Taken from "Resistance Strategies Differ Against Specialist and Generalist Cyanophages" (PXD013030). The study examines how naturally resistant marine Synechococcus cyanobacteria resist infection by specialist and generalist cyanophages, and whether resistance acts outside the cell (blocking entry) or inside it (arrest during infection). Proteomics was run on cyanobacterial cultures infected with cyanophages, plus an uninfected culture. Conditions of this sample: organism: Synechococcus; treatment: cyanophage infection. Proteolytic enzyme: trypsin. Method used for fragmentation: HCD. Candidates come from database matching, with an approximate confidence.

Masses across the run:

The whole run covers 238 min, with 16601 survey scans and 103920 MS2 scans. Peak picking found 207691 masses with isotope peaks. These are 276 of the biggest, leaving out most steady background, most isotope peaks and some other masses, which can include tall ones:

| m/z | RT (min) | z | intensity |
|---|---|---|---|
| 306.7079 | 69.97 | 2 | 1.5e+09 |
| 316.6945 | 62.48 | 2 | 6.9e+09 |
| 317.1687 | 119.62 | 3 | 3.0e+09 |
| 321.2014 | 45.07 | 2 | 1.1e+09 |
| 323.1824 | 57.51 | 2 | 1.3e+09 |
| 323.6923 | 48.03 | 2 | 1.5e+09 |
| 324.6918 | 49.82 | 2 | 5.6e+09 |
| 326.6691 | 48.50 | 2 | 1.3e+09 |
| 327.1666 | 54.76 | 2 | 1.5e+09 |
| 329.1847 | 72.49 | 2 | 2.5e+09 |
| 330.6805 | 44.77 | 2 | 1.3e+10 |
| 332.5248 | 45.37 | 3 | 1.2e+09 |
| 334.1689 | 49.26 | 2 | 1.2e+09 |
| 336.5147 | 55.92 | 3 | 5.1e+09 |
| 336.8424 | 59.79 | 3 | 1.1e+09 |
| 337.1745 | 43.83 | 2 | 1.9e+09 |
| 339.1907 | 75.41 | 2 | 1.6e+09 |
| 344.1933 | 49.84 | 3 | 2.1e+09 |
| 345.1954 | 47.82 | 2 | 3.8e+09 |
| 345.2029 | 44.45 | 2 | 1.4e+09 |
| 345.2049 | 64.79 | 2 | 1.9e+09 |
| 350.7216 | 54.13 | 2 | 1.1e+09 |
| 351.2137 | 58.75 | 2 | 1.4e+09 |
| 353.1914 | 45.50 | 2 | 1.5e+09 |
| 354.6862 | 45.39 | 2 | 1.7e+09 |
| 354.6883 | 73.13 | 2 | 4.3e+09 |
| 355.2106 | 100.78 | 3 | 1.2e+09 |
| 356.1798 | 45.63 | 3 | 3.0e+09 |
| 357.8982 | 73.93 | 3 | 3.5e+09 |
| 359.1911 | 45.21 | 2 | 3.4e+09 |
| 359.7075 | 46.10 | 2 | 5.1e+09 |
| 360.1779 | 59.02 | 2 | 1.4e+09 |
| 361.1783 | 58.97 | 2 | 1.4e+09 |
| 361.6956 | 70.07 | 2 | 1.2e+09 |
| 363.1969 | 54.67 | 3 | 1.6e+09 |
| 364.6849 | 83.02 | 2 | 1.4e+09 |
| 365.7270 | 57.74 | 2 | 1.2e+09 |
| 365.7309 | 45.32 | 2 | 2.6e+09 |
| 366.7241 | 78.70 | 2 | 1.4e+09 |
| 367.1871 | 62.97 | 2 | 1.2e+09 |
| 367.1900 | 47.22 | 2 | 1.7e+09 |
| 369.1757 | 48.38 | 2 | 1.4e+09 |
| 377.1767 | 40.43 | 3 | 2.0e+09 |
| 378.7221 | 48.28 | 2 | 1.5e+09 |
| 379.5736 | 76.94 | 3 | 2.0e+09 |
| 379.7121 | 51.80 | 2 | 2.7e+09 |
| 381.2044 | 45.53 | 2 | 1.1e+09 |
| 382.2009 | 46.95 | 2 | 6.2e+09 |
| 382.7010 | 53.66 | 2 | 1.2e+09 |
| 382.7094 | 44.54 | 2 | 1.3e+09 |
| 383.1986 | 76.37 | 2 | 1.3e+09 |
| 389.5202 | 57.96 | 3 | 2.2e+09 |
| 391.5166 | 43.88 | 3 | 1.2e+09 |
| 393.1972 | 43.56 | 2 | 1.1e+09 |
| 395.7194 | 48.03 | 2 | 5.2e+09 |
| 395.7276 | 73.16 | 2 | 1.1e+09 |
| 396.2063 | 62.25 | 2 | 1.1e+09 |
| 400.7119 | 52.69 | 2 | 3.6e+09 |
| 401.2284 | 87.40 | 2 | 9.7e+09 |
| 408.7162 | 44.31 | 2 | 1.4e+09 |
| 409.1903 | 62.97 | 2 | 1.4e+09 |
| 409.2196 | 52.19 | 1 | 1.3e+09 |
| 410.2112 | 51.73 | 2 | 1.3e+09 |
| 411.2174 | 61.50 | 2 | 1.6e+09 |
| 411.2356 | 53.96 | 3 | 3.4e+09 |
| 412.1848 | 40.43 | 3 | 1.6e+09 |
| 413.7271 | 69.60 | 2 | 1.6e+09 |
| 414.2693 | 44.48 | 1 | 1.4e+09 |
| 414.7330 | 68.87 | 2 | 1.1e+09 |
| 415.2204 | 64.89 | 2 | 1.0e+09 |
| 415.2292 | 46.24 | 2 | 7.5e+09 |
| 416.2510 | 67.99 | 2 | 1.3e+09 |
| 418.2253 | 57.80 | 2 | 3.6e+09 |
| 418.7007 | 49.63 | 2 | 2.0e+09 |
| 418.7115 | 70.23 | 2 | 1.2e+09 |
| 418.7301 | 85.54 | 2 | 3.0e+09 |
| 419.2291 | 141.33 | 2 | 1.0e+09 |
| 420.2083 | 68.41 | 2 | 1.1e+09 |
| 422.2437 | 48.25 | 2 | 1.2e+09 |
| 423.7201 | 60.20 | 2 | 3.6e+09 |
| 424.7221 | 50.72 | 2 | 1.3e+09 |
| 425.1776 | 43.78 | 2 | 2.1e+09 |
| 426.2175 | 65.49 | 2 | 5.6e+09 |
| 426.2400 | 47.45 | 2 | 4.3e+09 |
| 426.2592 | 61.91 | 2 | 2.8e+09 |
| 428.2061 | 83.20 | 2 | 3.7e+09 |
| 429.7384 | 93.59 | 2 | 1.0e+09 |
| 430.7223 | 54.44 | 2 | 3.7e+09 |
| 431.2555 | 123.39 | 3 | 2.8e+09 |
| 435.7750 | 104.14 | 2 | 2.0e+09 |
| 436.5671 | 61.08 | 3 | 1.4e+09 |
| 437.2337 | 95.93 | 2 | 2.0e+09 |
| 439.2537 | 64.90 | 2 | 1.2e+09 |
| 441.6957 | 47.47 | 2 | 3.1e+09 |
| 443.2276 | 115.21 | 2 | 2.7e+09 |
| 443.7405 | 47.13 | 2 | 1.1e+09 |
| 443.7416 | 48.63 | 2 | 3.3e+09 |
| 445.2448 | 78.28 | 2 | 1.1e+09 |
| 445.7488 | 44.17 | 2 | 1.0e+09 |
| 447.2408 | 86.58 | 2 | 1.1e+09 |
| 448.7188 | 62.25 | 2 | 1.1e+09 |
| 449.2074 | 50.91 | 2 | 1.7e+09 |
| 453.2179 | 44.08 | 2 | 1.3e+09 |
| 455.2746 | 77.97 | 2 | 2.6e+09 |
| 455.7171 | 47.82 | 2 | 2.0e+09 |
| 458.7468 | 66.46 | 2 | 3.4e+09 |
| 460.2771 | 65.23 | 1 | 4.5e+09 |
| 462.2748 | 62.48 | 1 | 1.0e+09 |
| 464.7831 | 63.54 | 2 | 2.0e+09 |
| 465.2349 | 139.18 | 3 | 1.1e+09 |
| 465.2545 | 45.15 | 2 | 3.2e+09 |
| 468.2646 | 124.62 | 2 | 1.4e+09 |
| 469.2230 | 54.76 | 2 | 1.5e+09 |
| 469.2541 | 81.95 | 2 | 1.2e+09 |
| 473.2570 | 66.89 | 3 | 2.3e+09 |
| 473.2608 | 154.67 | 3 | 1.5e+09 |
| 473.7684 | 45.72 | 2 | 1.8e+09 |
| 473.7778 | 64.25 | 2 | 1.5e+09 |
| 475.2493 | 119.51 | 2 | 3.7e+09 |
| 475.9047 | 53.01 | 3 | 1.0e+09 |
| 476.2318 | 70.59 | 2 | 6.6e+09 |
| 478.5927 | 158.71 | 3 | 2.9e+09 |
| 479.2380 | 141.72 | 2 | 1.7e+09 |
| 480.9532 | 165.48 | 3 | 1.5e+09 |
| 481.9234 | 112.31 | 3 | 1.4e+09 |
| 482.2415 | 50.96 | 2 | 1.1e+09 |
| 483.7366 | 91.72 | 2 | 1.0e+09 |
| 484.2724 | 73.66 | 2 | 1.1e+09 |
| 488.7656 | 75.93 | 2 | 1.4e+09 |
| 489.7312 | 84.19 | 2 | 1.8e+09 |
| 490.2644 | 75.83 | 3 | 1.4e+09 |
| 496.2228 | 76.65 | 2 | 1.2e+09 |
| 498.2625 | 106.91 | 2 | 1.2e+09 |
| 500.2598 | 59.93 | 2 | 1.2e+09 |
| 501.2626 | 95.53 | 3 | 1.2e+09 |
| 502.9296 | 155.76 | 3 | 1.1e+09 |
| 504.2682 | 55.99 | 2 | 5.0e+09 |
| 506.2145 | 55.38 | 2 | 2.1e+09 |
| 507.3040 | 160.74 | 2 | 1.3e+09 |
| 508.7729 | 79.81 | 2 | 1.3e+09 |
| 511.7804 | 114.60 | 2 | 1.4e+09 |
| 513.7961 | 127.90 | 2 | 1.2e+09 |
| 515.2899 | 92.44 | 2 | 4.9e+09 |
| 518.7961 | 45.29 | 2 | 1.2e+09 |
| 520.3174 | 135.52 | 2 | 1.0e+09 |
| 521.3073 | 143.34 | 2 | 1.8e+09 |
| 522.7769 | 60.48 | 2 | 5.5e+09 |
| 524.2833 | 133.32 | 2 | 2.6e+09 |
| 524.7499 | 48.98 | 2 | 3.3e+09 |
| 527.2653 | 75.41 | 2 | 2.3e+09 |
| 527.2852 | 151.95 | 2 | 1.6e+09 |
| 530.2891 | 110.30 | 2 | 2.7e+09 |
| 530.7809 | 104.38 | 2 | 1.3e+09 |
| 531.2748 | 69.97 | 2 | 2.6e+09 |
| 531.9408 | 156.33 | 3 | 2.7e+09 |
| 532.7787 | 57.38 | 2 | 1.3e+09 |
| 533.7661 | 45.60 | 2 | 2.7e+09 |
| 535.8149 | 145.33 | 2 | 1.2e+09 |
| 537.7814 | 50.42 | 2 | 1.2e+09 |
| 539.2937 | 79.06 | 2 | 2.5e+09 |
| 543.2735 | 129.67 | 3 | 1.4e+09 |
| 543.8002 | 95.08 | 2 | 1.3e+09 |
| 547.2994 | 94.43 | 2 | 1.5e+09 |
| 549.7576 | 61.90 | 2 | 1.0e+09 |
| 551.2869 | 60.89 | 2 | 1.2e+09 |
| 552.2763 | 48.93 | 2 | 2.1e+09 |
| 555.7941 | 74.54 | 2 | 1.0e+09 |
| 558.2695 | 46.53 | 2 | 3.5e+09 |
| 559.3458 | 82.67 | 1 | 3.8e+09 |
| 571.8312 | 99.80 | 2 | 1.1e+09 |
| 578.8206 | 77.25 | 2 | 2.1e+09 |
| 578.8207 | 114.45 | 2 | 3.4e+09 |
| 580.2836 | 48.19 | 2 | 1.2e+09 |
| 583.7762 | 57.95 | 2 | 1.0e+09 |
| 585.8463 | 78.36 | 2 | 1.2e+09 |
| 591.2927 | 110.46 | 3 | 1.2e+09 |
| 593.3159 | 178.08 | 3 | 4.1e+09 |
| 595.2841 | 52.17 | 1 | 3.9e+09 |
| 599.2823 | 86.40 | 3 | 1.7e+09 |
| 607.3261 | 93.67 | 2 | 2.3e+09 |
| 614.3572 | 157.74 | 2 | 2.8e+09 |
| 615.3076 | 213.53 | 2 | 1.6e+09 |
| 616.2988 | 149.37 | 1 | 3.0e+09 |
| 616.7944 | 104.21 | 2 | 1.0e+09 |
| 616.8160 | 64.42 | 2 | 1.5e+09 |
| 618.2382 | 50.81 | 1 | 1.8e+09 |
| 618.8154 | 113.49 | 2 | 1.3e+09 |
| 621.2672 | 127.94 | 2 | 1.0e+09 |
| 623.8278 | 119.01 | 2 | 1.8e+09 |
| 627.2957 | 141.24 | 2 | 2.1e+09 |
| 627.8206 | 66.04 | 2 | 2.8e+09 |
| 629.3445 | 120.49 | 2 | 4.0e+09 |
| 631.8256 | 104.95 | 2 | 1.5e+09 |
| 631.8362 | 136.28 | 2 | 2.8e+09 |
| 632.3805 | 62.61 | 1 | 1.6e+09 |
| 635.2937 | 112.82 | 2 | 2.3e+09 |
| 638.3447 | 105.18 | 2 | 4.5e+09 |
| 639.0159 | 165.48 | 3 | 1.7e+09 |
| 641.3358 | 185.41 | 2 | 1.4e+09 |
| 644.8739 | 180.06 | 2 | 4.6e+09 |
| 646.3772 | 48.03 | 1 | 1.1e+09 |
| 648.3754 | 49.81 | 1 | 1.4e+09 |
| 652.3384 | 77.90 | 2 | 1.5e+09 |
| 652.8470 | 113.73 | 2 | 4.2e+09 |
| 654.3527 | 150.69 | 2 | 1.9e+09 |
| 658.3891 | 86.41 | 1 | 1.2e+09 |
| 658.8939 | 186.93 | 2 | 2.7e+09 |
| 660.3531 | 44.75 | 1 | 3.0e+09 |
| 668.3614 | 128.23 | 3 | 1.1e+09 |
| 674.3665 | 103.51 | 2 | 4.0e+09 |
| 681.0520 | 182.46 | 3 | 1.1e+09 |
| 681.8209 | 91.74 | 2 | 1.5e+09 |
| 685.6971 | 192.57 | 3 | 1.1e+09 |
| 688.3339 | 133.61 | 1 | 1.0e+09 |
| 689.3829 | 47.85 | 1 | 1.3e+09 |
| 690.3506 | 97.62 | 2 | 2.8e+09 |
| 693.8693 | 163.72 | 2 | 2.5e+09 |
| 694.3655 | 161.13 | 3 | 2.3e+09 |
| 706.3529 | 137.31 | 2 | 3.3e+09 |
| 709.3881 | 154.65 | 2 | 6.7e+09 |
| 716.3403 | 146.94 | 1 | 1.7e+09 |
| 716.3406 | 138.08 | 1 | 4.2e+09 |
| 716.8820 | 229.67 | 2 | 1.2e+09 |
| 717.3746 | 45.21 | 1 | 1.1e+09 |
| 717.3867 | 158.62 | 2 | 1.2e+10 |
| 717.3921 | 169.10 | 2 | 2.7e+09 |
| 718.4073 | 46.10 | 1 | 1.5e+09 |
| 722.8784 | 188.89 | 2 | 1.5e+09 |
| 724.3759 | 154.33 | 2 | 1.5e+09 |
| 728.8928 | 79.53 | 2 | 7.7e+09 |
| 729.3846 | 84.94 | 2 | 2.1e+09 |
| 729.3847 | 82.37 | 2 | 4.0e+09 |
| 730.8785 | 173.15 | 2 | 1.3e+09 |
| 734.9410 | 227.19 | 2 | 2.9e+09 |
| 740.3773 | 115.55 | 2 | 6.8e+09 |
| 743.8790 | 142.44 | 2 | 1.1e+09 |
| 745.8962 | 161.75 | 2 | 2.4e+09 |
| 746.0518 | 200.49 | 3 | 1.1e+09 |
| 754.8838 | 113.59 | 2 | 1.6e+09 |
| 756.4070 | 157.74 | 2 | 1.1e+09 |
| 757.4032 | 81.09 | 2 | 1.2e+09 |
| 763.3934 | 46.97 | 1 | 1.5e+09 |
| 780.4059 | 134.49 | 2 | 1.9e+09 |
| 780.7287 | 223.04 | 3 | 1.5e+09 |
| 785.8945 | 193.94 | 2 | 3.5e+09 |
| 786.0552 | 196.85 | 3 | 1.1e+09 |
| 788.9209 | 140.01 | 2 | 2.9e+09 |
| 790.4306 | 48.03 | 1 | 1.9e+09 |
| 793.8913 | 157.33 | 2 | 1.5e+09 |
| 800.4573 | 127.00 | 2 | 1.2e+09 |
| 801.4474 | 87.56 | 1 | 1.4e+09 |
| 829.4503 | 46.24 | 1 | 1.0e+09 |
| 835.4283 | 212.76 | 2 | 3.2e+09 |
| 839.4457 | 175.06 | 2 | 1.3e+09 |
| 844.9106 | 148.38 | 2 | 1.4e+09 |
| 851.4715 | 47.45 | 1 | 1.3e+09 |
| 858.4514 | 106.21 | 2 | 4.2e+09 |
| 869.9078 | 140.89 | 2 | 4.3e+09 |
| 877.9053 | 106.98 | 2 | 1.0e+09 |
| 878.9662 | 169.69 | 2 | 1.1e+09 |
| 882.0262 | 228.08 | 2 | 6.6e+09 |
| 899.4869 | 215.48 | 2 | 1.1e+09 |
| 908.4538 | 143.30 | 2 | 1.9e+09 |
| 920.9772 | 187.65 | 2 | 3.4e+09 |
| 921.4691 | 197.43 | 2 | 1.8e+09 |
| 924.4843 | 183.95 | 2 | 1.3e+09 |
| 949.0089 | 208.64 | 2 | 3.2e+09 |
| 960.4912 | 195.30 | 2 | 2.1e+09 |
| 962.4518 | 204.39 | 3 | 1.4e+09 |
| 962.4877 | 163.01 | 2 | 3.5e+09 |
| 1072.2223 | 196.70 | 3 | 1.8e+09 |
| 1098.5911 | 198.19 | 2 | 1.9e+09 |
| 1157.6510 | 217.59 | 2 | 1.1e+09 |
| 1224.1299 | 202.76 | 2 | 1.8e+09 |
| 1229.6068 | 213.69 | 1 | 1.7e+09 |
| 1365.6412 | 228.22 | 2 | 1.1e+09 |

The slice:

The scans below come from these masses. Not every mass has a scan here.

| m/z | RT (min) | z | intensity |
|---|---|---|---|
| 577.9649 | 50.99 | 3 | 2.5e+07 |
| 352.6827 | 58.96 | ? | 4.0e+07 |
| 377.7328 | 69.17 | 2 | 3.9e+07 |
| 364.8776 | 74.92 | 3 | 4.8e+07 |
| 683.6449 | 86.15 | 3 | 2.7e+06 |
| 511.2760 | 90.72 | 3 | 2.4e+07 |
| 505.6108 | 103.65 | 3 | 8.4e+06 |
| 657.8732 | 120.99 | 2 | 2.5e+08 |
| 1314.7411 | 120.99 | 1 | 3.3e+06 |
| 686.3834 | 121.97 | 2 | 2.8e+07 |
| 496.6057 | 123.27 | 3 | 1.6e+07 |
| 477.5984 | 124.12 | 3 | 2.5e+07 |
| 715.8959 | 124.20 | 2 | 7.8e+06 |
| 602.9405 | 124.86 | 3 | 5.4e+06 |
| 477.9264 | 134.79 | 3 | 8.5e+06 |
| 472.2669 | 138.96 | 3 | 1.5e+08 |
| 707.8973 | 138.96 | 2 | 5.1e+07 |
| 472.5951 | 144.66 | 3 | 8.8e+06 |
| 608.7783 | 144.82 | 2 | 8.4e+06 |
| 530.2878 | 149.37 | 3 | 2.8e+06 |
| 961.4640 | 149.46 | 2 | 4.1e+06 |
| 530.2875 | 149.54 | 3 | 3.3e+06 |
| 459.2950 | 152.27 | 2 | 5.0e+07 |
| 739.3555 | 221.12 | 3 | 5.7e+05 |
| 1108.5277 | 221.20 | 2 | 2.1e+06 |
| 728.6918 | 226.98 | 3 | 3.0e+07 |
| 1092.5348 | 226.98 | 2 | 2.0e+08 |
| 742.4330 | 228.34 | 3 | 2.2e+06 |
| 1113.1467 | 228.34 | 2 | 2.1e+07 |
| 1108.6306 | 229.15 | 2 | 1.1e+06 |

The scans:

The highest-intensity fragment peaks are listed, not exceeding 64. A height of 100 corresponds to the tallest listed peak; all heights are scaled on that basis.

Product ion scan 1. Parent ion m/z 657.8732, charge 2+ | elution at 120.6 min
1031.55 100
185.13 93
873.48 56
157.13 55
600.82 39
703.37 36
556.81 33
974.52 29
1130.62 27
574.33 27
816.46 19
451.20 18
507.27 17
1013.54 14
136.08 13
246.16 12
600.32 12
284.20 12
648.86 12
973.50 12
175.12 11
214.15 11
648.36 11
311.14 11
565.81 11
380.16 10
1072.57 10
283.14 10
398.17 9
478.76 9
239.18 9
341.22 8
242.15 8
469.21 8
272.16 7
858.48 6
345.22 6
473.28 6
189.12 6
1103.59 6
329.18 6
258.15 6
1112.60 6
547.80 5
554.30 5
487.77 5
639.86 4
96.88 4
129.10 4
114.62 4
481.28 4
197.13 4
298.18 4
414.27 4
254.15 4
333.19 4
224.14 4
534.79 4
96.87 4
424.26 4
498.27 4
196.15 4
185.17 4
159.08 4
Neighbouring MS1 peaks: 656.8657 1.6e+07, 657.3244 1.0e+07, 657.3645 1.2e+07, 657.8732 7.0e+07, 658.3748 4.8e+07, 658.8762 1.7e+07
Assignments: a2 = 157.13 | internal GT = 159.08 | y1 = 175.12 | b2 = 185.13 | y2 = 246.16 | internal TGL-H2O = 254.15 | internal VGT = 258.15 | internal TGL = 272.16 | b3 = 284.20 | internal TQV = 329.18 | b4 = 341.22 | y3 = 345.22 | b5-H2O = 424.26 | y4 = 473.28 | y9-H2O++ = 478.76 | b6-H2O = 481.28 | y9++ = 487.77 | y10-H2O++ = 507.27 | y11-H2O++ = 556.81 | y11++ = 565.81 | y5 = 574.33 | p-H2O++ = 648.86 | y6 = 703.37 | y7 = 816.46 | y8 = 873.48 | y9 = 974.52 | y10-H2O = 1013.54 | y10 = 1031.55 | y11-H2O = 1112.60 | y11 = 1130.62
Proposed peptide: ALVGTGLETQVAR
Probability: 0.99
Alternatives: -

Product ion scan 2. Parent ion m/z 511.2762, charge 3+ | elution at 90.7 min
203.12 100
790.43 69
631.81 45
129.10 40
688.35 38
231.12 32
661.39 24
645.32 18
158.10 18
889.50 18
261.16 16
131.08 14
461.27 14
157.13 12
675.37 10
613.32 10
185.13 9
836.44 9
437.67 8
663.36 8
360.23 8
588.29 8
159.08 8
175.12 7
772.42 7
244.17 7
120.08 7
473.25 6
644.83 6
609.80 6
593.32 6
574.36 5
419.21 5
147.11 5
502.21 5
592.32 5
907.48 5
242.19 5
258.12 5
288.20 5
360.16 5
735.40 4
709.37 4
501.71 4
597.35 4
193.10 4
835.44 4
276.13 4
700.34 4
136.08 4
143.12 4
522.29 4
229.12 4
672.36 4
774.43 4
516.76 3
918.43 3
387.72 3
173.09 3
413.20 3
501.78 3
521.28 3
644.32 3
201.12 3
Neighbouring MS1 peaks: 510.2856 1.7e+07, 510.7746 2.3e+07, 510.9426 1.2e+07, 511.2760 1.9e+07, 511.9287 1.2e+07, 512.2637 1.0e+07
Assignments: y1 = 175.12 | b2 = 242.19 | y7++ = 387.72 | y3 = 419.21 | y12+++ = 473.25 | y9++ = 516.76 | y10++ = 609.80 | y11-CH4SO++ = 613.32 | y6-NH3 = 644.32 | y11++ = 645.32 | y12++ = 709.37 | y7 = 774.43
Proposed peptide: LKAWEEIGGKPM(ox)R via the M+1 peak
Probability: 0.80
Alternatives: -

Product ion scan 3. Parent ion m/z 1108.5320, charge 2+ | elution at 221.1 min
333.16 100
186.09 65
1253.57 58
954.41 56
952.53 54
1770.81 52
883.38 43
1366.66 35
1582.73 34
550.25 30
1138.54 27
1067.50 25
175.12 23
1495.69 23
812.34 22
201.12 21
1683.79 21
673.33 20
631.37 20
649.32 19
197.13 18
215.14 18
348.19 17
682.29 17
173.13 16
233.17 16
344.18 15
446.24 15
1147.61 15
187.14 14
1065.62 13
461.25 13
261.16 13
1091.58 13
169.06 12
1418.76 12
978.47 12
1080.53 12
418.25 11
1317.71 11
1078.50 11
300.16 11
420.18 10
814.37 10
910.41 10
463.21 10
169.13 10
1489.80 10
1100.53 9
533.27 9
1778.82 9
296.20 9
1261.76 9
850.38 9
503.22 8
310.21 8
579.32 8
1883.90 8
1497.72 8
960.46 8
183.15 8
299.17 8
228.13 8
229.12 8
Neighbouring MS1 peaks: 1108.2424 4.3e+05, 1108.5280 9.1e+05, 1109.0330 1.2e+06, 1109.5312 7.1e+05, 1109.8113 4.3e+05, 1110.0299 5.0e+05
Assignments: b2-NH3 = 169.06 | internal IS-CO = 173.13 | b2 = 186.09 | internal IS = 201.12 | internal ID = 229.12 | y2 = 261.16 | internal IDA = 300.16 | b3 = 333.16 | y3 = 348.19 | a4 = 418.25 | b4 = 446.24 | y4 = 463.21 | b5 = 533.27 | y5 = 550.25 | y6 = 649.32 | y7 = 812.34 | y8 = 883.38 | y9 = 954.41 | y10 = 1067.50 | b10 = 1078.50 | y11 = 1138.54 | y12 = 1253.57 | y13 = 1366.66 | y14 = 1495.69 | y15 = 1582.73 | y16 = 1683.79 | y17 = 1770.81 | y18 = 1883.90
Proposed peptide: GQFISTSEIDALAAM(diox)VSDSNK
Probability: 0.90
Alternatives: -

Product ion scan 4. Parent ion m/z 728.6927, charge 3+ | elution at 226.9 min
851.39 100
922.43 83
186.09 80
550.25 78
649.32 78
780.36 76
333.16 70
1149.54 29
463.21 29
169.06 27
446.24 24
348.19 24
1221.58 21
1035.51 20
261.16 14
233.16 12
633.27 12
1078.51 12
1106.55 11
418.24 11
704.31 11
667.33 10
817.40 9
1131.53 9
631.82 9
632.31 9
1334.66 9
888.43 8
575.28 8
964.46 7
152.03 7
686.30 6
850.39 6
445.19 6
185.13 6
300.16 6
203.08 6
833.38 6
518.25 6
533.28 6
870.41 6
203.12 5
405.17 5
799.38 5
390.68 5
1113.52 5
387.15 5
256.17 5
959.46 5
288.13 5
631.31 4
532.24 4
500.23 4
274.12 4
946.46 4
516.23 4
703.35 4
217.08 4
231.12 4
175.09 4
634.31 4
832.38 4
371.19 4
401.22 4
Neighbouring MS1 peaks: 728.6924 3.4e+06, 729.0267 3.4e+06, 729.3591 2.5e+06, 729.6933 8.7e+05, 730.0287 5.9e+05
Relative to scan 3, the neutral mass is about 31.99 Da lighter. Shared peaks include scan 3's b3, b4, b10, y2, y3, y4, y5 and y6. Shifted by that mass: scan 3's y7 to 780.36, y8 to 851.39, y9 to 922.43, y10 to 1035.51, y11 to 1106.55.
Assignments: b2-NH3 = 169.06 | internal AM-CO = 175.09 | internal AL = 185.13 | b2 = 186.09 | internal AM = 203.08 | internal MV-CO = 203.12 | internal SE = 217.08 | internal MV = 231.12 | internal ALA = 256.17 | y2 = 261.16 | internal AAM = 274.12 | internal IDA = 300.16 | b3 = 333.16 | y3 = 348.19 | internal DALA = 371.19 | y7++ = 390.68 | a4 = 418.24 | internal SEID = 445.19 | b4 = 446.24 | y4 = 463.21 | y5-H2O = 532.24 | y5 = 550.25 | y6-H2O = 631.31 | y6 = 649.32 | y7 = 780.36 | y16-H2O++ = 817.40 | b8-H2O = 832.38 | b8 = 850.39 | y8 = 851.39 | y9 = 922.43 | b9-NH3 = 946.46 | y10 = 1035.51 | b10 = 1078.51 | y11 = 1106.55 | b11-H2O = 1131.53 | b11 = 1149.54 | y12 = 1221.58 | y13 = 1334.66
Proposed peptide: GQFISTSEIDALAAMVSDSNK
Probability: 0.90
Alternatives: -

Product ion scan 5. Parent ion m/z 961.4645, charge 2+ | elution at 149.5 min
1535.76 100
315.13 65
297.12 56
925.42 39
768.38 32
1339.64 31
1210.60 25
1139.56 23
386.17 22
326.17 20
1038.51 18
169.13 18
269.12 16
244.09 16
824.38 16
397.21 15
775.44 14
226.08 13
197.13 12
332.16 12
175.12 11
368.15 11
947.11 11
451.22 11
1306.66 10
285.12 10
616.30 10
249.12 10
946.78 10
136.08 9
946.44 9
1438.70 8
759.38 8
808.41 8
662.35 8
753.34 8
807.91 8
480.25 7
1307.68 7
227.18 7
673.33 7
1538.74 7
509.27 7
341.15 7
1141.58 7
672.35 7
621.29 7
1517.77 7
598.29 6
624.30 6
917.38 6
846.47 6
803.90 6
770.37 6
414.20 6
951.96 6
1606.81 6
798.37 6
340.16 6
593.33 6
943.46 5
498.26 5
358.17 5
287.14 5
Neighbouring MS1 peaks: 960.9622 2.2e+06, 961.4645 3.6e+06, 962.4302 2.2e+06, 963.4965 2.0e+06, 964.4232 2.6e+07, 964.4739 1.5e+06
Assignments: internal PV-CO = 169.13 | internal PV = 197.13 | b2-H2O = 226.08 | b2 = 244.09 | a3 = 287.14 | b3-H2O = 297.12 | b3 = 315.13 | internal PVE = 326.17 | a4 = 358.17 | b4-H2O = 368.15 | b4 = 386.17 | internal APVE = 397.21 | internal PVEAT = 498.26 | y5 = 509.27 | y6 = 624.30 | y7 = 753.34 | y15-H2O++ = 759.38 | y15++ = 768.38 | y16++ = 803.90 | y8 = 824.38 | y9 = 925.42 | p-H2O++ = 951.96 | y10 = 1038.51 | y11 = 1139.56 | y12 = 1210.60 | y13 = 1339.64 | y14 = 1438.70 | y15 = 1535.76 | y16 = 1606.81
Proposed peptide: ENAAPVEATITAEDASGFK via the M+1 peak
Probability: 0.99
Alternatives: -

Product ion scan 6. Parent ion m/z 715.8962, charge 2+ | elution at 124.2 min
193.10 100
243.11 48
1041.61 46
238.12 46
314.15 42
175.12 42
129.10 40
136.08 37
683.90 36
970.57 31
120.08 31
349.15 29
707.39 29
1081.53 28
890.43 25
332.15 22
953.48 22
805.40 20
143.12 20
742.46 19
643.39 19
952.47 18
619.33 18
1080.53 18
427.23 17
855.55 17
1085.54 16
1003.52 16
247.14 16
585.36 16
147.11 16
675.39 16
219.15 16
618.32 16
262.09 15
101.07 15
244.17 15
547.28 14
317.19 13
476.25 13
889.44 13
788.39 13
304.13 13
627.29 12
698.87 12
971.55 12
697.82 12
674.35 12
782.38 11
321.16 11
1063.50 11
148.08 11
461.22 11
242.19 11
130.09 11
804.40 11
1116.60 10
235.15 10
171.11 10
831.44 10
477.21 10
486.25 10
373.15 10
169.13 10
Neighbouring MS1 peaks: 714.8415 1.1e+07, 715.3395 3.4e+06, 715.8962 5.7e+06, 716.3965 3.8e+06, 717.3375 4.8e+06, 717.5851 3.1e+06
Assignments: y1 = 175.12 | b2 = 262.09 | y3 = 317.19 | b3-NH3 = 373.15 | b4 = 461.22 | y11++ = 585.36 | y6 = 643.39 | p-CH4SO++ = 683.90 | p-NH3++ = 707.39 | y7 = 742.46 | b7 = 788.39 | y8 = 855.55 | y9 = 970.57 | y10 = 1041.61
Proposed peptide: M(ox)NKADLVNLVAAR
Probability: 0.99
Alternatives: -

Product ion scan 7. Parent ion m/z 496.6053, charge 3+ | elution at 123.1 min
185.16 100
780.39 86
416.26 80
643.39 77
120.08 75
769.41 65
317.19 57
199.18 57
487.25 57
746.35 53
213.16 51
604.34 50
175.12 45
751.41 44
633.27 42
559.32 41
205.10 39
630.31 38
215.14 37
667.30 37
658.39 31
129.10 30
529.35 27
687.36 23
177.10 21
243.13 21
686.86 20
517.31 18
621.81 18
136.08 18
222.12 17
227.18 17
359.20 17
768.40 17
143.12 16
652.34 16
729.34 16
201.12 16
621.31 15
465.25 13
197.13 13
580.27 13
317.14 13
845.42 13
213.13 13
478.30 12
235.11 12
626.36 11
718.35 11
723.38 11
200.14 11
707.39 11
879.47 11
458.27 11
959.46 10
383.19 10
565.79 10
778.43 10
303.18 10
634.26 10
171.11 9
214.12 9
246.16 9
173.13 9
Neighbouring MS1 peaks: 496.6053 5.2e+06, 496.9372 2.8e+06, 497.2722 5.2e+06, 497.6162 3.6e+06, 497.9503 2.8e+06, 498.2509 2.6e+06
Assignments: y1 = 175.12 | y2 = 246.16 | b5++ = 317.14 | y3 = 317.19 | y4 = 416.26 | y5 = 529.35 | y6-NH3 = 626.36 | b5 = 633.27 | y6 = 643.39 | a6 = 718.35 | b6 = 746.35 | b7 = 845.42 | b8 = 959.46
Proposed peptide: (cam)-M(ox)NKADLVNLVAAR
Probability: 0.35
Alternatives: M(ox)NK(cam)ADLVNLVAAR (0.25); M(ox)NKAD(cam)LVNLVAAR (0.05)

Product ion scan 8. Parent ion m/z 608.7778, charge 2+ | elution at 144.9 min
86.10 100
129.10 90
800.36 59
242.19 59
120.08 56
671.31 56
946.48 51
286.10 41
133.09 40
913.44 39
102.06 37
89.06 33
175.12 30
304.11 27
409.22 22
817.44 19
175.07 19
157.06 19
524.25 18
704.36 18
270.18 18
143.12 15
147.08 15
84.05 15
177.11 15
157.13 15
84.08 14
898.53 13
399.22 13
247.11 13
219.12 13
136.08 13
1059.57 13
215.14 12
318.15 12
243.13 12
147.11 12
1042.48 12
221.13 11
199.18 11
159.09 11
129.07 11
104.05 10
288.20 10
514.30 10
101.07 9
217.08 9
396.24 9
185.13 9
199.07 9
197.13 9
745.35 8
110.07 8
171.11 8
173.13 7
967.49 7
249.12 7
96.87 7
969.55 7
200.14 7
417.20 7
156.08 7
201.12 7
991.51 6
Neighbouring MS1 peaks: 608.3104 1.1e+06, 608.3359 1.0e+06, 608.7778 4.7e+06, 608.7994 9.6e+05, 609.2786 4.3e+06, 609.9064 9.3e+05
Assignments: imm E-H2O = 84.05 | imm L/I = 86.10 | imm E = 102.06 | imm F = 120.08 | a2 = 147.08 | b2-H2O = 157.06 | b2 = 175.07 | y1 = 175.12 | internal SE-H2O = 199.07 | internal EL-CO = 215.14 | internal SE = 217.08 | internal EL = 243.13 | b3-H2O = 286.10 | b3 = 304.11 | y3 = 409.22 | b4 = 417.20 | y4 = 524.25 | y5 = 671.31 | y6 = 800.36 | y7 = 913.44 | y8 = 1042.48
Proposed peptide: SSELEFDSFR
Probability: 0.99
Alternatives: -

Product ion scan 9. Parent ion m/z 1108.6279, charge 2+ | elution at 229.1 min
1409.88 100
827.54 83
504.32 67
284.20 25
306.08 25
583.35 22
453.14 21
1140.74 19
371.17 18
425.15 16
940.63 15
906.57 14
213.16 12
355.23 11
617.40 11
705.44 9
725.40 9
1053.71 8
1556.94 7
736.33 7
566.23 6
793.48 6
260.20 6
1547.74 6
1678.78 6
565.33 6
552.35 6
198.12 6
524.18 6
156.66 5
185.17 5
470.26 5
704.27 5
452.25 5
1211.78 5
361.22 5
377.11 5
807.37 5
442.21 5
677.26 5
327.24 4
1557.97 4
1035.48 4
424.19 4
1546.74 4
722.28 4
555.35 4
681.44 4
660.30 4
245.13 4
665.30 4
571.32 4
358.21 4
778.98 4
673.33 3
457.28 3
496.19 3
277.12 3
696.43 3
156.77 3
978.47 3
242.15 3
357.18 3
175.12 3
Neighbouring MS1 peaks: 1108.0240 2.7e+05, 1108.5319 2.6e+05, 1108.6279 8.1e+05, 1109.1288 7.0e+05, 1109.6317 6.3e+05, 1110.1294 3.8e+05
Assignments: a2 = 185.17 | b2 = 213.16 | internal VAA = 242.15 | internal FP = 245.13 | y2 = 260.20 | b3 = 284.20 | internal PGC(triox) = 306.08 | a4 = 327.24 | b4 = 355.23 | internal PTAS = 357.18 | internal LPF = 358.21 | internal APGC(triox) = 377.11 | internal PGC(triox)F = 453.14 | internal PTASL = 470.26 | y4 = 504.32 | internal PTASLL = 583.35 | y5 = 617.40 | b7 = 660.30 | internal PLLPFL = 681.44 | y13-H2O++ = 696.43 | y13++ = 705.44 | y14++ = 778.98 | b8 = 807.37 | y7 = 827.54 | y8 = 940.63 | y9 = 1053.71 | y10 = 1140.74 | y11 = 1211.78 | y13 = 1409.88 | y14 = 1556.94
Proposed peptide: LVAAPGC(triox)FPTASLLPLLPFLK
Probability: 0.85
Alternatives: -

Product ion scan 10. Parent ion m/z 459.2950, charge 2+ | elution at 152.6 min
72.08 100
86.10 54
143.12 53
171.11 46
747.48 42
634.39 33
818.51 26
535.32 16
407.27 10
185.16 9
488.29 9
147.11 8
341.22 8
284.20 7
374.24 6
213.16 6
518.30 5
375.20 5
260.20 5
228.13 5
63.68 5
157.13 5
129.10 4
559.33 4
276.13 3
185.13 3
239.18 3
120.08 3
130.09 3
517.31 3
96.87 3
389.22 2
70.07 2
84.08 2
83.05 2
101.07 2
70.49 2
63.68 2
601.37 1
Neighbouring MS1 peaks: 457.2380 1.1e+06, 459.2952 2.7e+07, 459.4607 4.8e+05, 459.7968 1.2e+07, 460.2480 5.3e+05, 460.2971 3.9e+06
Assignments: imm V = 72.08 | imm K-NH3 = 84.08 | imm L/I = 86.10 | imm Q = 101.07 | imm F = 120.08 | y1-H2O = 129.10 | y1-NH3 = 130.09 | a2 = 143.12 | y1 = 147.11 | internal AI-CO = 157.13 | b2 = 171.11 | internal AI = 185.13 | internal IV-CO = 185.16 | internal IV = 213.16 | internal VQ = 228.13 | y2 = 260.20 | internal QF = 276.13 | b3 = 284.20 | internal IVQ = 341.22 | y6++ = 374.24 | internal VQF = 375.20 | internal QFI = 389.22 | y3 = 407.27 | internal IVQF = 488.29 | y4-H2O = 517.31 | y4-NH3 = 518.30 | y4 = 535.32 | y5 = 634.39 | y6 = 747.48 | y7 = 818.51
Proposed peptide: VAIVQFIK
Probability: 0.99
Alternatives: -

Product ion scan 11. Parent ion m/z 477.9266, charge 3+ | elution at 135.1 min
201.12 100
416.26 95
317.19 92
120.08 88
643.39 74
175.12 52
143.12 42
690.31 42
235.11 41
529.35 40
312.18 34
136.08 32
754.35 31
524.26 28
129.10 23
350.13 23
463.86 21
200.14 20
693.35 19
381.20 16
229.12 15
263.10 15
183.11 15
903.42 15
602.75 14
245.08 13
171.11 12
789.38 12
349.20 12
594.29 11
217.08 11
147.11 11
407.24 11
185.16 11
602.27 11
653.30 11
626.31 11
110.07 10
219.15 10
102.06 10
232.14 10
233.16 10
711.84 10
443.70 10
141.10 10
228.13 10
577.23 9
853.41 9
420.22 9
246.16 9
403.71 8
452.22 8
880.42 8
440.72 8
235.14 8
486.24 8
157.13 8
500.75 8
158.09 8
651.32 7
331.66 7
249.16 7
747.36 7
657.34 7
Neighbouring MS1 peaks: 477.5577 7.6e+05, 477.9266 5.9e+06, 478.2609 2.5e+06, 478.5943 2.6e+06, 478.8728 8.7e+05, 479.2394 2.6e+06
Compared with scan 6, the neutral mass is about 0.98 Da heavier. Recurring here: scan 6's y1, y3 and y6. Moved by the same mass: scan 6's b7 to 789.38.
Assignments: y1-NH3 = 158.09 | y1 = 175.12 | y2 = 246.16 | y3 = 317.19 | y4 = 416.26 | b8-NH3++ = 443.70 | b8++ = 452.22 | y5 = 529.35 | b5 = 577.23 | b6-CH4SO = 626.31 | y6 = 643.39 | b6 = 690.31 | b7 = 789.38 | b8 = 903.42
Proposed peptide: M(ox)N(deam)KADLVNLVAAR
Probability: 0.95
Alternatives: -

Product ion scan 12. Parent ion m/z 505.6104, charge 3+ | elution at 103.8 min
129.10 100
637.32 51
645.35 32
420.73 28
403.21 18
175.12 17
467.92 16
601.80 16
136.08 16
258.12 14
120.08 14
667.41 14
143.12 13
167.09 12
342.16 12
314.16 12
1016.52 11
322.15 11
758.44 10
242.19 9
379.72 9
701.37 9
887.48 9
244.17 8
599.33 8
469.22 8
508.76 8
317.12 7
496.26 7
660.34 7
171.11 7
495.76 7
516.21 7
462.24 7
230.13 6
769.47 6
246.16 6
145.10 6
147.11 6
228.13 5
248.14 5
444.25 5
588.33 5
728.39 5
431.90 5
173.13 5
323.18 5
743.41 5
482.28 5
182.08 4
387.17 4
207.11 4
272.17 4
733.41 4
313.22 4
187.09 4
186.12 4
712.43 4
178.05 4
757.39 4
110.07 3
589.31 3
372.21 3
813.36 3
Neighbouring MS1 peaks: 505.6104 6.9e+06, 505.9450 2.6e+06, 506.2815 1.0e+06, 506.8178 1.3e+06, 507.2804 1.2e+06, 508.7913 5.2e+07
Assignments: y1 = 175.12 | internal IGG = 228.13 | b2 = 242.19 | b3 = 313.22 | y6++ = 323.18 | y7++ = 379.72 | internal AWE = 387.17 | y3 = 403.21 | y8++ = 444.25 | y12+++ = 467.92 | b4-NH3 = 482.28 | y9++ = 508.76 | internal AWEE = 516.21 | y5 = 588.33 | y10++ = 601.80 | y11++ = 637.32 | y6 = 645.35 | y12++ = 701.37 | b6 = 757.39 | y7 = 758.44 | y8 = 887.48 | y9 = 1016.52
Proposed peptide: LKAWEEIGGKPMR
Probability: 0.99
Alternatives: -

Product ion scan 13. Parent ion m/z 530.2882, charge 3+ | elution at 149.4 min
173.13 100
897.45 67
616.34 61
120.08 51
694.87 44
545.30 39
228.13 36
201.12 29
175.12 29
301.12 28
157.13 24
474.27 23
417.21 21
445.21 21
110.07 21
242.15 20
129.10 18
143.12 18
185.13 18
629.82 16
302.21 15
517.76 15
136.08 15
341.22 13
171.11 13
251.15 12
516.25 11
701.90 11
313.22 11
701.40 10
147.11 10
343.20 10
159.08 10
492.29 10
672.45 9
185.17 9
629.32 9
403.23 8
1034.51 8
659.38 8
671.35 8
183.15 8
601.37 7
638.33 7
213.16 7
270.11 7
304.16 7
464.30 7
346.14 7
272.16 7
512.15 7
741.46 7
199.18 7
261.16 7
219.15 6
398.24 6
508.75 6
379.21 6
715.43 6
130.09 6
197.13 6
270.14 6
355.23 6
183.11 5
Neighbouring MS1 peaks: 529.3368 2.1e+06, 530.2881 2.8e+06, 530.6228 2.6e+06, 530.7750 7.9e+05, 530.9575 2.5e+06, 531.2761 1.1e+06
Assignments: imm H = 110.07 | imm Y = 136.08 | a2 = 173.13 | y1 = 175.12 | b2-H2O = 183.11 | b2 = 201.12 | internal LLQ = 355.23 | internal QLH = 379.21 | internal LQLH = 492.29 | y8-H2O++ = 508.75 | y8++ = 517.76 | y10-H2O++ = 629.32 | y10-NH3++ = 629.82 | y10++ = 638.33 | y5 = 671.35 | y11++ = 694.87 | y7 = 897.45 | y8 = 1034.51
Proposed peptide: SLLQLHPEYAVYR
Probability: 0.99
Alternatives: -

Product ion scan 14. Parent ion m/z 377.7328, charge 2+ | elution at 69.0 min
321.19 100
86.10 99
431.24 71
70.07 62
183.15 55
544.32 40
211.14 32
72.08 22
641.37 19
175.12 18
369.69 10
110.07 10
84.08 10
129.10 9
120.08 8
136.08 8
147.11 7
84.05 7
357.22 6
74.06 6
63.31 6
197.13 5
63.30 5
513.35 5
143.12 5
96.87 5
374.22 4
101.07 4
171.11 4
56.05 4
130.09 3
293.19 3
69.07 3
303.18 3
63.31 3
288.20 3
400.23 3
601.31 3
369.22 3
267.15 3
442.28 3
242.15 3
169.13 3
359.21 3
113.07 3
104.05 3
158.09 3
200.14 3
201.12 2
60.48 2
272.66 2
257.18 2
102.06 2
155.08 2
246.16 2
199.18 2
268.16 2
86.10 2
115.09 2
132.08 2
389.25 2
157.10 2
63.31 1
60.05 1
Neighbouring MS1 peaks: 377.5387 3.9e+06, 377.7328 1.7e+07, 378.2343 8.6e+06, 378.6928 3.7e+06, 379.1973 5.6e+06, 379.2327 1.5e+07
Assignments: imm P = 70.07 | imm L/I = 86.10 | internal IG-CO = 143.12 | y1-NH3 = 158.09 | internal IG = 171.11 | y1 = 175.12 | a2 = 183.15 | b2 = 211.14 | internal IGA = 242.15 | y2 = 246.16 | internal PIG = 268.16 | y6++ = 272.66 | y3 = 303.18 | y7++ = 321.19 | p-NH3++ = 369.22 | y4 = 374.22 | y5 = 431.24 | y6 = 544.32 | y7 = 641.37
Proposed peptide: LPIGAGAR
Probability: 0.99
Alternatives: -

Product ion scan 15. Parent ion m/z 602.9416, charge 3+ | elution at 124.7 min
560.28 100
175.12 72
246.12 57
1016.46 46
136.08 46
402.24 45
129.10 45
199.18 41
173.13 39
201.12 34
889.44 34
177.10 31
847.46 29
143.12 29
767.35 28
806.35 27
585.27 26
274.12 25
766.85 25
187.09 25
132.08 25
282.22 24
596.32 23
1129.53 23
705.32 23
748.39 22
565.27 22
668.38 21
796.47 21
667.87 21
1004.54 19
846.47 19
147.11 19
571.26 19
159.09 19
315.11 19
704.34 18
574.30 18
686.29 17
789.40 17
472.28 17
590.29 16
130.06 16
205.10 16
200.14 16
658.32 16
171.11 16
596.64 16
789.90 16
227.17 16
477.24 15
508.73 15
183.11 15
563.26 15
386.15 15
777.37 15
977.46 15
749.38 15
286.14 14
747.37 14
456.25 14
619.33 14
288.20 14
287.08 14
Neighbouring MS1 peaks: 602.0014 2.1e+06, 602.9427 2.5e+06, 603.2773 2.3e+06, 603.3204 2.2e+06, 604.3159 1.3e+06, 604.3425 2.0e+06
Assignments: imm W = 159.09 | y1 = 175.12 | a2 = 246.12 | b2 = 274.12 | y9++ = 508.73 | y10++ = 565.27 | y12++ = 658.32 | y14++ = 766.85 | y14++ 13C = 767.35 | y9 = 1016.46 | y10 = 1129.53
Proposed peptide: SWGC(cam)SVIGMTNHTEAR via the M+1 peak
Probability: 0.60
Alternatives: -

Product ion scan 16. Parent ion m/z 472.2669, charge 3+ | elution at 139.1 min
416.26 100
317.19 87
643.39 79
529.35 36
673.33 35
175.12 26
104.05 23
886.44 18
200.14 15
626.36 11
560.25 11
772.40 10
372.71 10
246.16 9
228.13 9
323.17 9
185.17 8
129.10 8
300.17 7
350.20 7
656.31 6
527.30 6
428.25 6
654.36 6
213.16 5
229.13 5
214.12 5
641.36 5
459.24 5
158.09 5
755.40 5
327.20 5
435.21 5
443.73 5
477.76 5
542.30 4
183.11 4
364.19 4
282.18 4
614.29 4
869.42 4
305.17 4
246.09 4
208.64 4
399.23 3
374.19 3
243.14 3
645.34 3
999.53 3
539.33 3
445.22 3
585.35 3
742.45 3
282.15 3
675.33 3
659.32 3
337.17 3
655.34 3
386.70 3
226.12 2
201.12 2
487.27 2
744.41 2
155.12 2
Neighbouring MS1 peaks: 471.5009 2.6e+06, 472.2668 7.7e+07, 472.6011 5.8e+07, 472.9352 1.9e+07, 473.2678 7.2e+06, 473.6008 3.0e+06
Relative to scan 6, this peptide measures about 16.00 Da lighter. The peaks in common include scan 6's y1, y3, y6, y7 and y11++. Moved by the same mass: scan 6's b2 to 246.09, b4 to 445.22, b7 to 772.40.
Assignments: imm M = 104.05 | y1-NH3 = 158.09 | y1 = 175.12 | internal LV-CO = 185.17 | internal KA = 200.14 | y4++ = 208.64 | internal LV = 213.16 | internal VN = 214.12 | internal NL = 228.13 | y2-NH3 = 229.13 | internal NK = 243.14 | b2 = 246.09 | y2 = 246.16 | y3-NH3 = 300.17 | y3 = 317.19 | internal LVN = 327.20 | b6++ = 337.17 | b3 = 374.19 | b7++ = 386.70 | y4-NH3 = 399.23 | y4 = 416.26 | internal KADL = 428.25 | b8-NH3++ = 435.21 | b8++ = 443.73 | b4 = 445.22 | y5 = 529.35 | b5 = 560.25 | y11++ = 585.35 | y6-NH3 = 626.36 | y6 = 643.39 | a6 = 645.34 | b6-NH3 = 656.31 | b6 = 673.33 | y7 = 742.45 | a7 = 744.41 | b7 = 772.40 | b8-NH3 = 869.42 | b8 = 886.44 | b9 = 999.53
Proposed peptide: MNKADLVNLVAAR
Probability: 0.99
Alternatives: -

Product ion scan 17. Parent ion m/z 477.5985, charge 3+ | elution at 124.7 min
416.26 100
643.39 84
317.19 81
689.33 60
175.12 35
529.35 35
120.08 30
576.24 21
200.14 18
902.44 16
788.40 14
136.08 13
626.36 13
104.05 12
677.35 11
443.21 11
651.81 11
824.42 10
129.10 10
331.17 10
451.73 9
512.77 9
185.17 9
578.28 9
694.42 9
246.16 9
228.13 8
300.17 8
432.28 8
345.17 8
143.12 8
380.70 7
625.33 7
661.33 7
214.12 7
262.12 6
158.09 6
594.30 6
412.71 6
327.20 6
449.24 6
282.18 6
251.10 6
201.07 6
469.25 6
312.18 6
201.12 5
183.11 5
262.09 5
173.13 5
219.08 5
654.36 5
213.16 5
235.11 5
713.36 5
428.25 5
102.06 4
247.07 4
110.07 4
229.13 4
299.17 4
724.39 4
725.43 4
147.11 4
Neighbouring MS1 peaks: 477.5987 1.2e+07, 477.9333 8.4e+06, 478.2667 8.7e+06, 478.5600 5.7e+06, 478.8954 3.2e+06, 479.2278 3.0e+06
The same neutral mass as scan 6, in a different charge state. Shared peaks include scan 6's b2, b7, y1, y3 and y6.
Assignments: imm M = 104.05 | y1-NH3 = 158.09 | y1 = 175.12 | internal LV-CO = 185.17 | internal KA = 200.14 | internal LV = 213.16 | internal VN = 214.12 | internal NL = 228.13 | y2-NH3 = 229.13 | y2 = 246.16 | b2 = 262.09 | y3-NH3 = 300.17 | y3 = 317.19 | internal LVN = 327.20 | b6++ = 345.17 | y4 = 416.26 | internal KADL = 428.25 | b4-H2O = 443.21 | b8++ = 451.73 | y5 = 529.35 | b5 = 576.24 | b6-CH4SO = 625.33 | y6-NH3 = 626.36 | y6 = 643.39 | a6 = 661.33 | b6 = 689.33 | b7-CH4SO = 724.39 | y7-NH3 = 725.43 | b7 = 788.40 | b8 = 902.44
Proposed peptide: M(ox)NKADLVNLVAAR
Probability: 0.99
Alternatives: -

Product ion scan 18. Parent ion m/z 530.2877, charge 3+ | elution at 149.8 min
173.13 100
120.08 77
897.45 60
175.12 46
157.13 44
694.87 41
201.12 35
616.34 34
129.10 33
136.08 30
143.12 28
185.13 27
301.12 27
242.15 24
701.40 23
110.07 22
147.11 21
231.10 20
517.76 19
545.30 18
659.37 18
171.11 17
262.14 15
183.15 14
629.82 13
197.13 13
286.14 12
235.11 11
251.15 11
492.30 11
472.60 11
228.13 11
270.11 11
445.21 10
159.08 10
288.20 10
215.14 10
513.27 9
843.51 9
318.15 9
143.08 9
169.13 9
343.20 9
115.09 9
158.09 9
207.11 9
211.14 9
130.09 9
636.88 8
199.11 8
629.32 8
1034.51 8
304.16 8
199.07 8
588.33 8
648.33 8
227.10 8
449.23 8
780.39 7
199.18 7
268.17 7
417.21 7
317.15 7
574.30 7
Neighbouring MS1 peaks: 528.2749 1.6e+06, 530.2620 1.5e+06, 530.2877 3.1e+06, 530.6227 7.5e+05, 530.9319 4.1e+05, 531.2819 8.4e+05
The same precursor as scan 13 and at about the same time. Recurring here: that scan's b2, y1, y7, y8, y8++ and y11++.
Assignments: imm H = 110.07 | imm Y = 136.08 | y1-NH3 = 158.09 | a2 = 173.13 | y1 = 175.12 | b2 = 201.12 | y7++ = 449.23 | internal LQLH = 492.30 | y8++ = 517.76 | y9++ = 574.30 | y10-H2O++ = 629.32 | y10-NH3++ = 629.82 | y11++ = 694.87 | y7 = 897.45 | y8 = 1034.51
Proposed peptide: SLLQLHPEYAVYR
Probability: 0.90
Alternatives: -

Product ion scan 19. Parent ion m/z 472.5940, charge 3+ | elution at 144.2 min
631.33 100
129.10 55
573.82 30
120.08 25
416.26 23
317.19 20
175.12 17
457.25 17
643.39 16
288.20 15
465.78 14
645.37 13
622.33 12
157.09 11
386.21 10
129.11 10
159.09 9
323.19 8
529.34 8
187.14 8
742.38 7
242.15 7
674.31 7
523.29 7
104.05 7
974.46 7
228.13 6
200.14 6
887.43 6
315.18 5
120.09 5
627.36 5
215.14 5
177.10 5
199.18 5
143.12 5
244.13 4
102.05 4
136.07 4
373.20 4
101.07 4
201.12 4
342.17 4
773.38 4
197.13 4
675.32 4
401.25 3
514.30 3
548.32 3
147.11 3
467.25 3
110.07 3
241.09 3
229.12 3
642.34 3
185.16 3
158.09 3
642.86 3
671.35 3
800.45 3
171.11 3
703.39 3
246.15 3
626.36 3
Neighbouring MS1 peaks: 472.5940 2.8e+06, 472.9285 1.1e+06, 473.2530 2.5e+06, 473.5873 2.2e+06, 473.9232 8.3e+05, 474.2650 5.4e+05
Against scan 16, this peptide measures about 0.98 Da heavier. Shared peaks include scan 16's y1, y2, y3, y4, y5 and y6. Shifted by that mass: that scan's b6 to 674.31, b7 to 773.38, b8 to 887.43.
Assignments: imm M = 104.05 | y1-NH3 = 158.09 | y1 = 175.12 | y2 = 246.15 | y3 = 317.19 | y4 = 416.26 | y5 = 529.34 | y6-NH3 = 626.36 | y12++ = 642.86 | y6 = 643.39 | b6 = 674.31 | b7 = 773.38 | b8 = 887.43
Proposed peptide: MN(deam)KADLVNLVAAR
Probability: 0.95
Alternatives: -

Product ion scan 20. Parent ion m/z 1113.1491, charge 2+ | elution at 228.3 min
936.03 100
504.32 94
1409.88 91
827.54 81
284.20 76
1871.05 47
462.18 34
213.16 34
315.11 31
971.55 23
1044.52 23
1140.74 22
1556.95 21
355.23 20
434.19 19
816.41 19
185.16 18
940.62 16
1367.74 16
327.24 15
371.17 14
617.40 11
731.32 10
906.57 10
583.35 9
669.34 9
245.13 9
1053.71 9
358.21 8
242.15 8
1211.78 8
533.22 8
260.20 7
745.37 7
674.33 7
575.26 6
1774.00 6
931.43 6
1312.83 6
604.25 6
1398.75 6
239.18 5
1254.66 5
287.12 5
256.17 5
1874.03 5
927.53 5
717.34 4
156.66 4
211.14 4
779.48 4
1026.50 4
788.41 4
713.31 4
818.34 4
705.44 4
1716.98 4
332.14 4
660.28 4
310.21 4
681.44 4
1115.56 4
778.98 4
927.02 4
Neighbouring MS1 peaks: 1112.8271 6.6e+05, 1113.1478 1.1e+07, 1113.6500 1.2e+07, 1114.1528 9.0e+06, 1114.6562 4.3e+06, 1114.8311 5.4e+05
Against scan 9, the neutral mass is about 9.04 Da heavier. Shared peaks include scan 9's y8, y9, y10, y11, y13, y13++, y14 and y14++. Moved by the same mass: scan 9's b7 to 669.34, b8 to 816.41.
Assignments: a2 = 185.16 | internal LP = 211.14 | b2 = 213.16 | internal VAA = 242.15 | internal FP = 245.13 | y2 = 260.20 | b3 = 284.20 | internal PGC(cam) = 315.11 | a4 = 327.24 | b4 = 355.23 | internal LPF = 358.21 | internal PGC(cam)F = 462.18 | y4 = 504.32 | internal PTASLL = 583.35 | y5 = 617.40 | internal PGC(cam)FPT = 660.28 | b7 = 669.34 | internal PLLPFL = 681.44 | y13++ = 705.44 | y14++ = 778.98 | y14++ 13C = 779.48 | a8 = 788.41 | b8 = 816.41 | y7 = 827.54 | y17-H2O++ = 927.02 | y17-H2O++ 13C = 927.53 | y17++ = 936.03 | y8 = 940.62 | y18++ = 971.55 | y9 = 1053.71 | y10 = 1140.74 | y11 = 1211.78 | y12 = 1312.83 | b14 = 1398.75 | y13 = 1409.88 | y14 = 1556.95 | y15 = 1716.98 | y16 = 1774.00 | y17 = 1871.05
Proposed peptide: LVAAPGC(cam)FPTASLLPLLPFLK
Probability: 0.99
Alternatives: -

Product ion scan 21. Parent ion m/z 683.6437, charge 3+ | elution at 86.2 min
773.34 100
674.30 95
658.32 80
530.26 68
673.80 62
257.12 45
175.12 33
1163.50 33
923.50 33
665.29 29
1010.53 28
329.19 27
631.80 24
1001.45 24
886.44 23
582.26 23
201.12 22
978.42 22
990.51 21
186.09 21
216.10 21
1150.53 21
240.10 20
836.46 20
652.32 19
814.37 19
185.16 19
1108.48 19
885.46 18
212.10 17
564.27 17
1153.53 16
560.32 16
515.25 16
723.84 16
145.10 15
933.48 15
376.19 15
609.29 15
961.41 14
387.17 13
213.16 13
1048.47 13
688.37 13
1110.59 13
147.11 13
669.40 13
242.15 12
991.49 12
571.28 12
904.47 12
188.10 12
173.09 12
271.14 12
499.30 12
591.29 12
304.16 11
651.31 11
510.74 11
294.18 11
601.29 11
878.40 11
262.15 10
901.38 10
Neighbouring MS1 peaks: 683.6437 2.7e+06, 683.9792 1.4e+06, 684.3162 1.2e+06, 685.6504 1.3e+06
Assignments: y1 = 175.12 | b2 = 186.09 | b3-NH3 = 240.10 | b3 = 257.12 | y2 = 304.16 | y4 = 530.26 | b5 = 571.28 | b10++ = 582.26 | y5 = 601.29 | y6 = 658.32 | y7 = 773.34 | b7 = 814.37 | y9 = 1001.45 | b9 = 1048.47 | b10 = 1163.50
Proposed peptide: GQAEK(cam)QDYADIDGAPEER
Probability: 0.55
Alternatives: GQAE(cam)KQDYADIDGAPEER (0.15)

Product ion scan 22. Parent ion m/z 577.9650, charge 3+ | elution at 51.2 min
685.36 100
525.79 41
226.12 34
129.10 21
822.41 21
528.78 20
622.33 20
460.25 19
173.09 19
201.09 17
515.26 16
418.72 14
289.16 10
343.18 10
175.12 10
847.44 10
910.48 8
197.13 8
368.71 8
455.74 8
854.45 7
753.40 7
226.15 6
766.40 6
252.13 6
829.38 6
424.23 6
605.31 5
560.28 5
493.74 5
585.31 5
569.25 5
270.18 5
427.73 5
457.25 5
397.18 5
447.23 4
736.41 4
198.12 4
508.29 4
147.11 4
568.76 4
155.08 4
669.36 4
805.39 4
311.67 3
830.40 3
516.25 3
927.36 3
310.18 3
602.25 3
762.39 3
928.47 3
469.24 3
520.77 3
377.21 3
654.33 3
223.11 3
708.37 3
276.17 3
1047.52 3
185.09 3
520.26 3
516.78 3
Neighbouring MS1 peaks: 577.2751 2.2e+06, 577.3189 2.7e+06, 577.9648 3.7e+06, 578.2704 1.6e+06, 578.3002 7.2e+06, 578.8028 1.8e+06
Assignments: a2 = 173.09 | y1 = 175.12 | internal PQ-CO = 198.12 | b2 = 201.09 | internal PQ = 226.12 | y6++ = 343.18 | internal PNAN = 397.18 | y8-NH3++ = 447.23 | y8++ = 455.74 | y4 = 460.25 | internal PKPNA = 508.29 | b10-H2O++ = 515.26 | y11++ = 605.31 | internal PKPNAN = 622.33 | y6 = 685.36 | b7 = 708.37 | y14++ = 766.40 | b8-NH3 = 805.39 | b8 = 822.41 | y8 = 910.48 | b10 = 1047.52
Proposed peptide: AEPKPNANPQPQPTSR
Probability: 0.90
Alternatives: -

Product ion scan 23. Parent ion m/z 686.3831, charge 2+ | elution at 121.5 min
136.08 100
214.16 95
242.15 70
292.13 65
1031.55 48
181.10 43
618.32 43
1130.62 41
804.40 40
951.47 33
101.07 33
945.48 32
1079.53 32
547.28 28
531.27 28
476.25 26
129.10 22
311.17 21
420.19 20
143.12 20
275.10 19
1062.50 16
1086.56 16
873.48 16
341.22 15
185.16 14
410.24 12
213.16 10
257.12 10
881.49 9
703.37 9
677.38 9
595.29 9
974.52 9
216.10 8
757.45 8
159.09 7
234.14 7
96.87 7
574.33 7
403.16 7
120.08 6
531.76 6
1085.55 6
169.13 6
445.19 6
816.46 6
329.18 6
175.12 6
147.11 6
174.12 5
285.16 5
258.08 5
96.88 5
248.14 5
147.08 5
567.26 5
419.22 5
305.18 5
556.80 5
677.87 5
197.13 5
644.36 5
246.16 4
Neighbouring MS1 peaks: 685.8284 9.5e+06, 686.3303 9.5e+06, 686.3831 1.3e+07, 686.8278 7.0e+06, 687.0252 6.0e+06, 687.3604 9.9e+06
Against scan 1, the neutral mass is about 57.02 Da heavier. Shared peaks include scan 1's y2, y5, y6, y7, y8, y9, y10 and y11. Moved by the same mass: that scan's b2 to 242.15, b3 to 341.22.
Assignments: a1 = 101.07 | y1 = 175.12 | a2 = 214.16 | internal GTG = 216.10 | b2 = 242.15 | y2 = 246.16 | internal TQV-H2O = 311.17 | internal TQV = 329.18 | b3 = 341.22 | y11-H2O++ = 556.80 | y5 = 574.33 | p-H2O++ = 677.38 | p-NH3++ = 677.87 | y6 = 703.37 | y7 = 816.46 | y8 = 873.48 | y9 = 974.52 | y10 = 1031.55 | y11 = 1130.62
Proposed peptide: (cam)-ALVGTGLETQVAR
Probability: 0.65
Alternatives: -

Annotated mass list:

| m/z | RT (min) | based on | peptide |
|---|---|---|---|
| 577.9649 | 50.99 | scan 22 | AEPKPNANPQPQPTSR |
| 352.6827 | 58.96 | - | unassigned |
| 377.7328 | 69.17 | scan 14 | LPIGAGAR |
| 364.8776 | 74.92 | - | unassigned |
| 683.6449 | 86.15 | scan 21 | GQAEK(cam)QDYADIDGAPEER (uncertain) |
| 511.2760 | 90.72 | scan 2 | LKAWEEIGGKPM(ox)R via the M+1 peak (uncertain) |
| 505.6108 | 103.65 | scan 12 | LKAWEEIGGKPMR |
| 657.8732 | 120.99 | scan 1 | ALVGTGLETQVAR |
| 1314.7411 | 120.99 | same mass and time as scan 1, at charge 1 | ALVGTGLETQVAR |
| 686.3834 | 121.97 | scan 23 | (cam)-ALVGTGLETQVAR (uncertain) |
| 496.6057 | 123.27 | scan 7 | (cam)-M(ox)NKADLVNLVAAR (only a guess) |
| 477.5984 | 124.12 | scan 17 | M(ox)NKADLVNLVAAR |
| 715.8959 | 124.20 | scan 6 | M(ox)NKADLVNLVAAR |
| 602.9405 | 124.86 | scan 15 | SWGC(cam)SVIGMTNHTEAR via the M+1 peak (uncertain) |
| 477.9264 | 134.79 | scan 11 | M(ox)N(deam)KADLVNLVAAR |
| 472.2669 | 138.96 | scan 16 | MNKADLVNLVAAR |
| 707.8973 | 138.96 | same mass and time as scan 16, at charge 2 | MNKADLVNLVAAR |
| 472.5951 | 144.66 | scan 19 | MN(deam)KADLVNLVAAR |
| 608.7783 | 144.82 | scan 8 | SSELEFDSFR |
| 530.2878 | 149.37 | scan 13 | SLLQLHPEYAVYR |
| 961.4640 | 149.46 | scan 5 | ENAAPVEATITAEDASGFK via the M+1 peak |
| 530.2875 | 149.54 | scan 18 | SLLQLHPEYAVYR |
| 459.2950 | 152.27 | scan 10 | VAIVQFIK |
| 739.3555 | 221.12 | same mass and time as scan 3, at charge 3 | GQFISTSEIDALAAM(diox)VSDSNK |
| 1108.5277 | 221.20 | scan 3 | GQFISTSEIDALAAM(diox)VSDSNK |
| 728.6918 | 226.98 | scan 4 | GQFISTSEIDALAAMVSDSNK |
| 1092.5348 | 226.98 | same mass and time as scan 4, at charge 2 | GQFISTSEIDALAAMVSDSNK |
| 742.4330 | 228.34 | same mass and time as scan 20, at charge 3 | LVAAPGC(cam)FPTASLLPLLPFLK |
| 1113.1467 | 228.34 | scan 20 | LVAAPGC(cam)FPTASLLPLLPFLK |
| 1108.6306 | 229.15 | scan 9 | LVAAPGC(triox)FPTASLLPLLPFLK |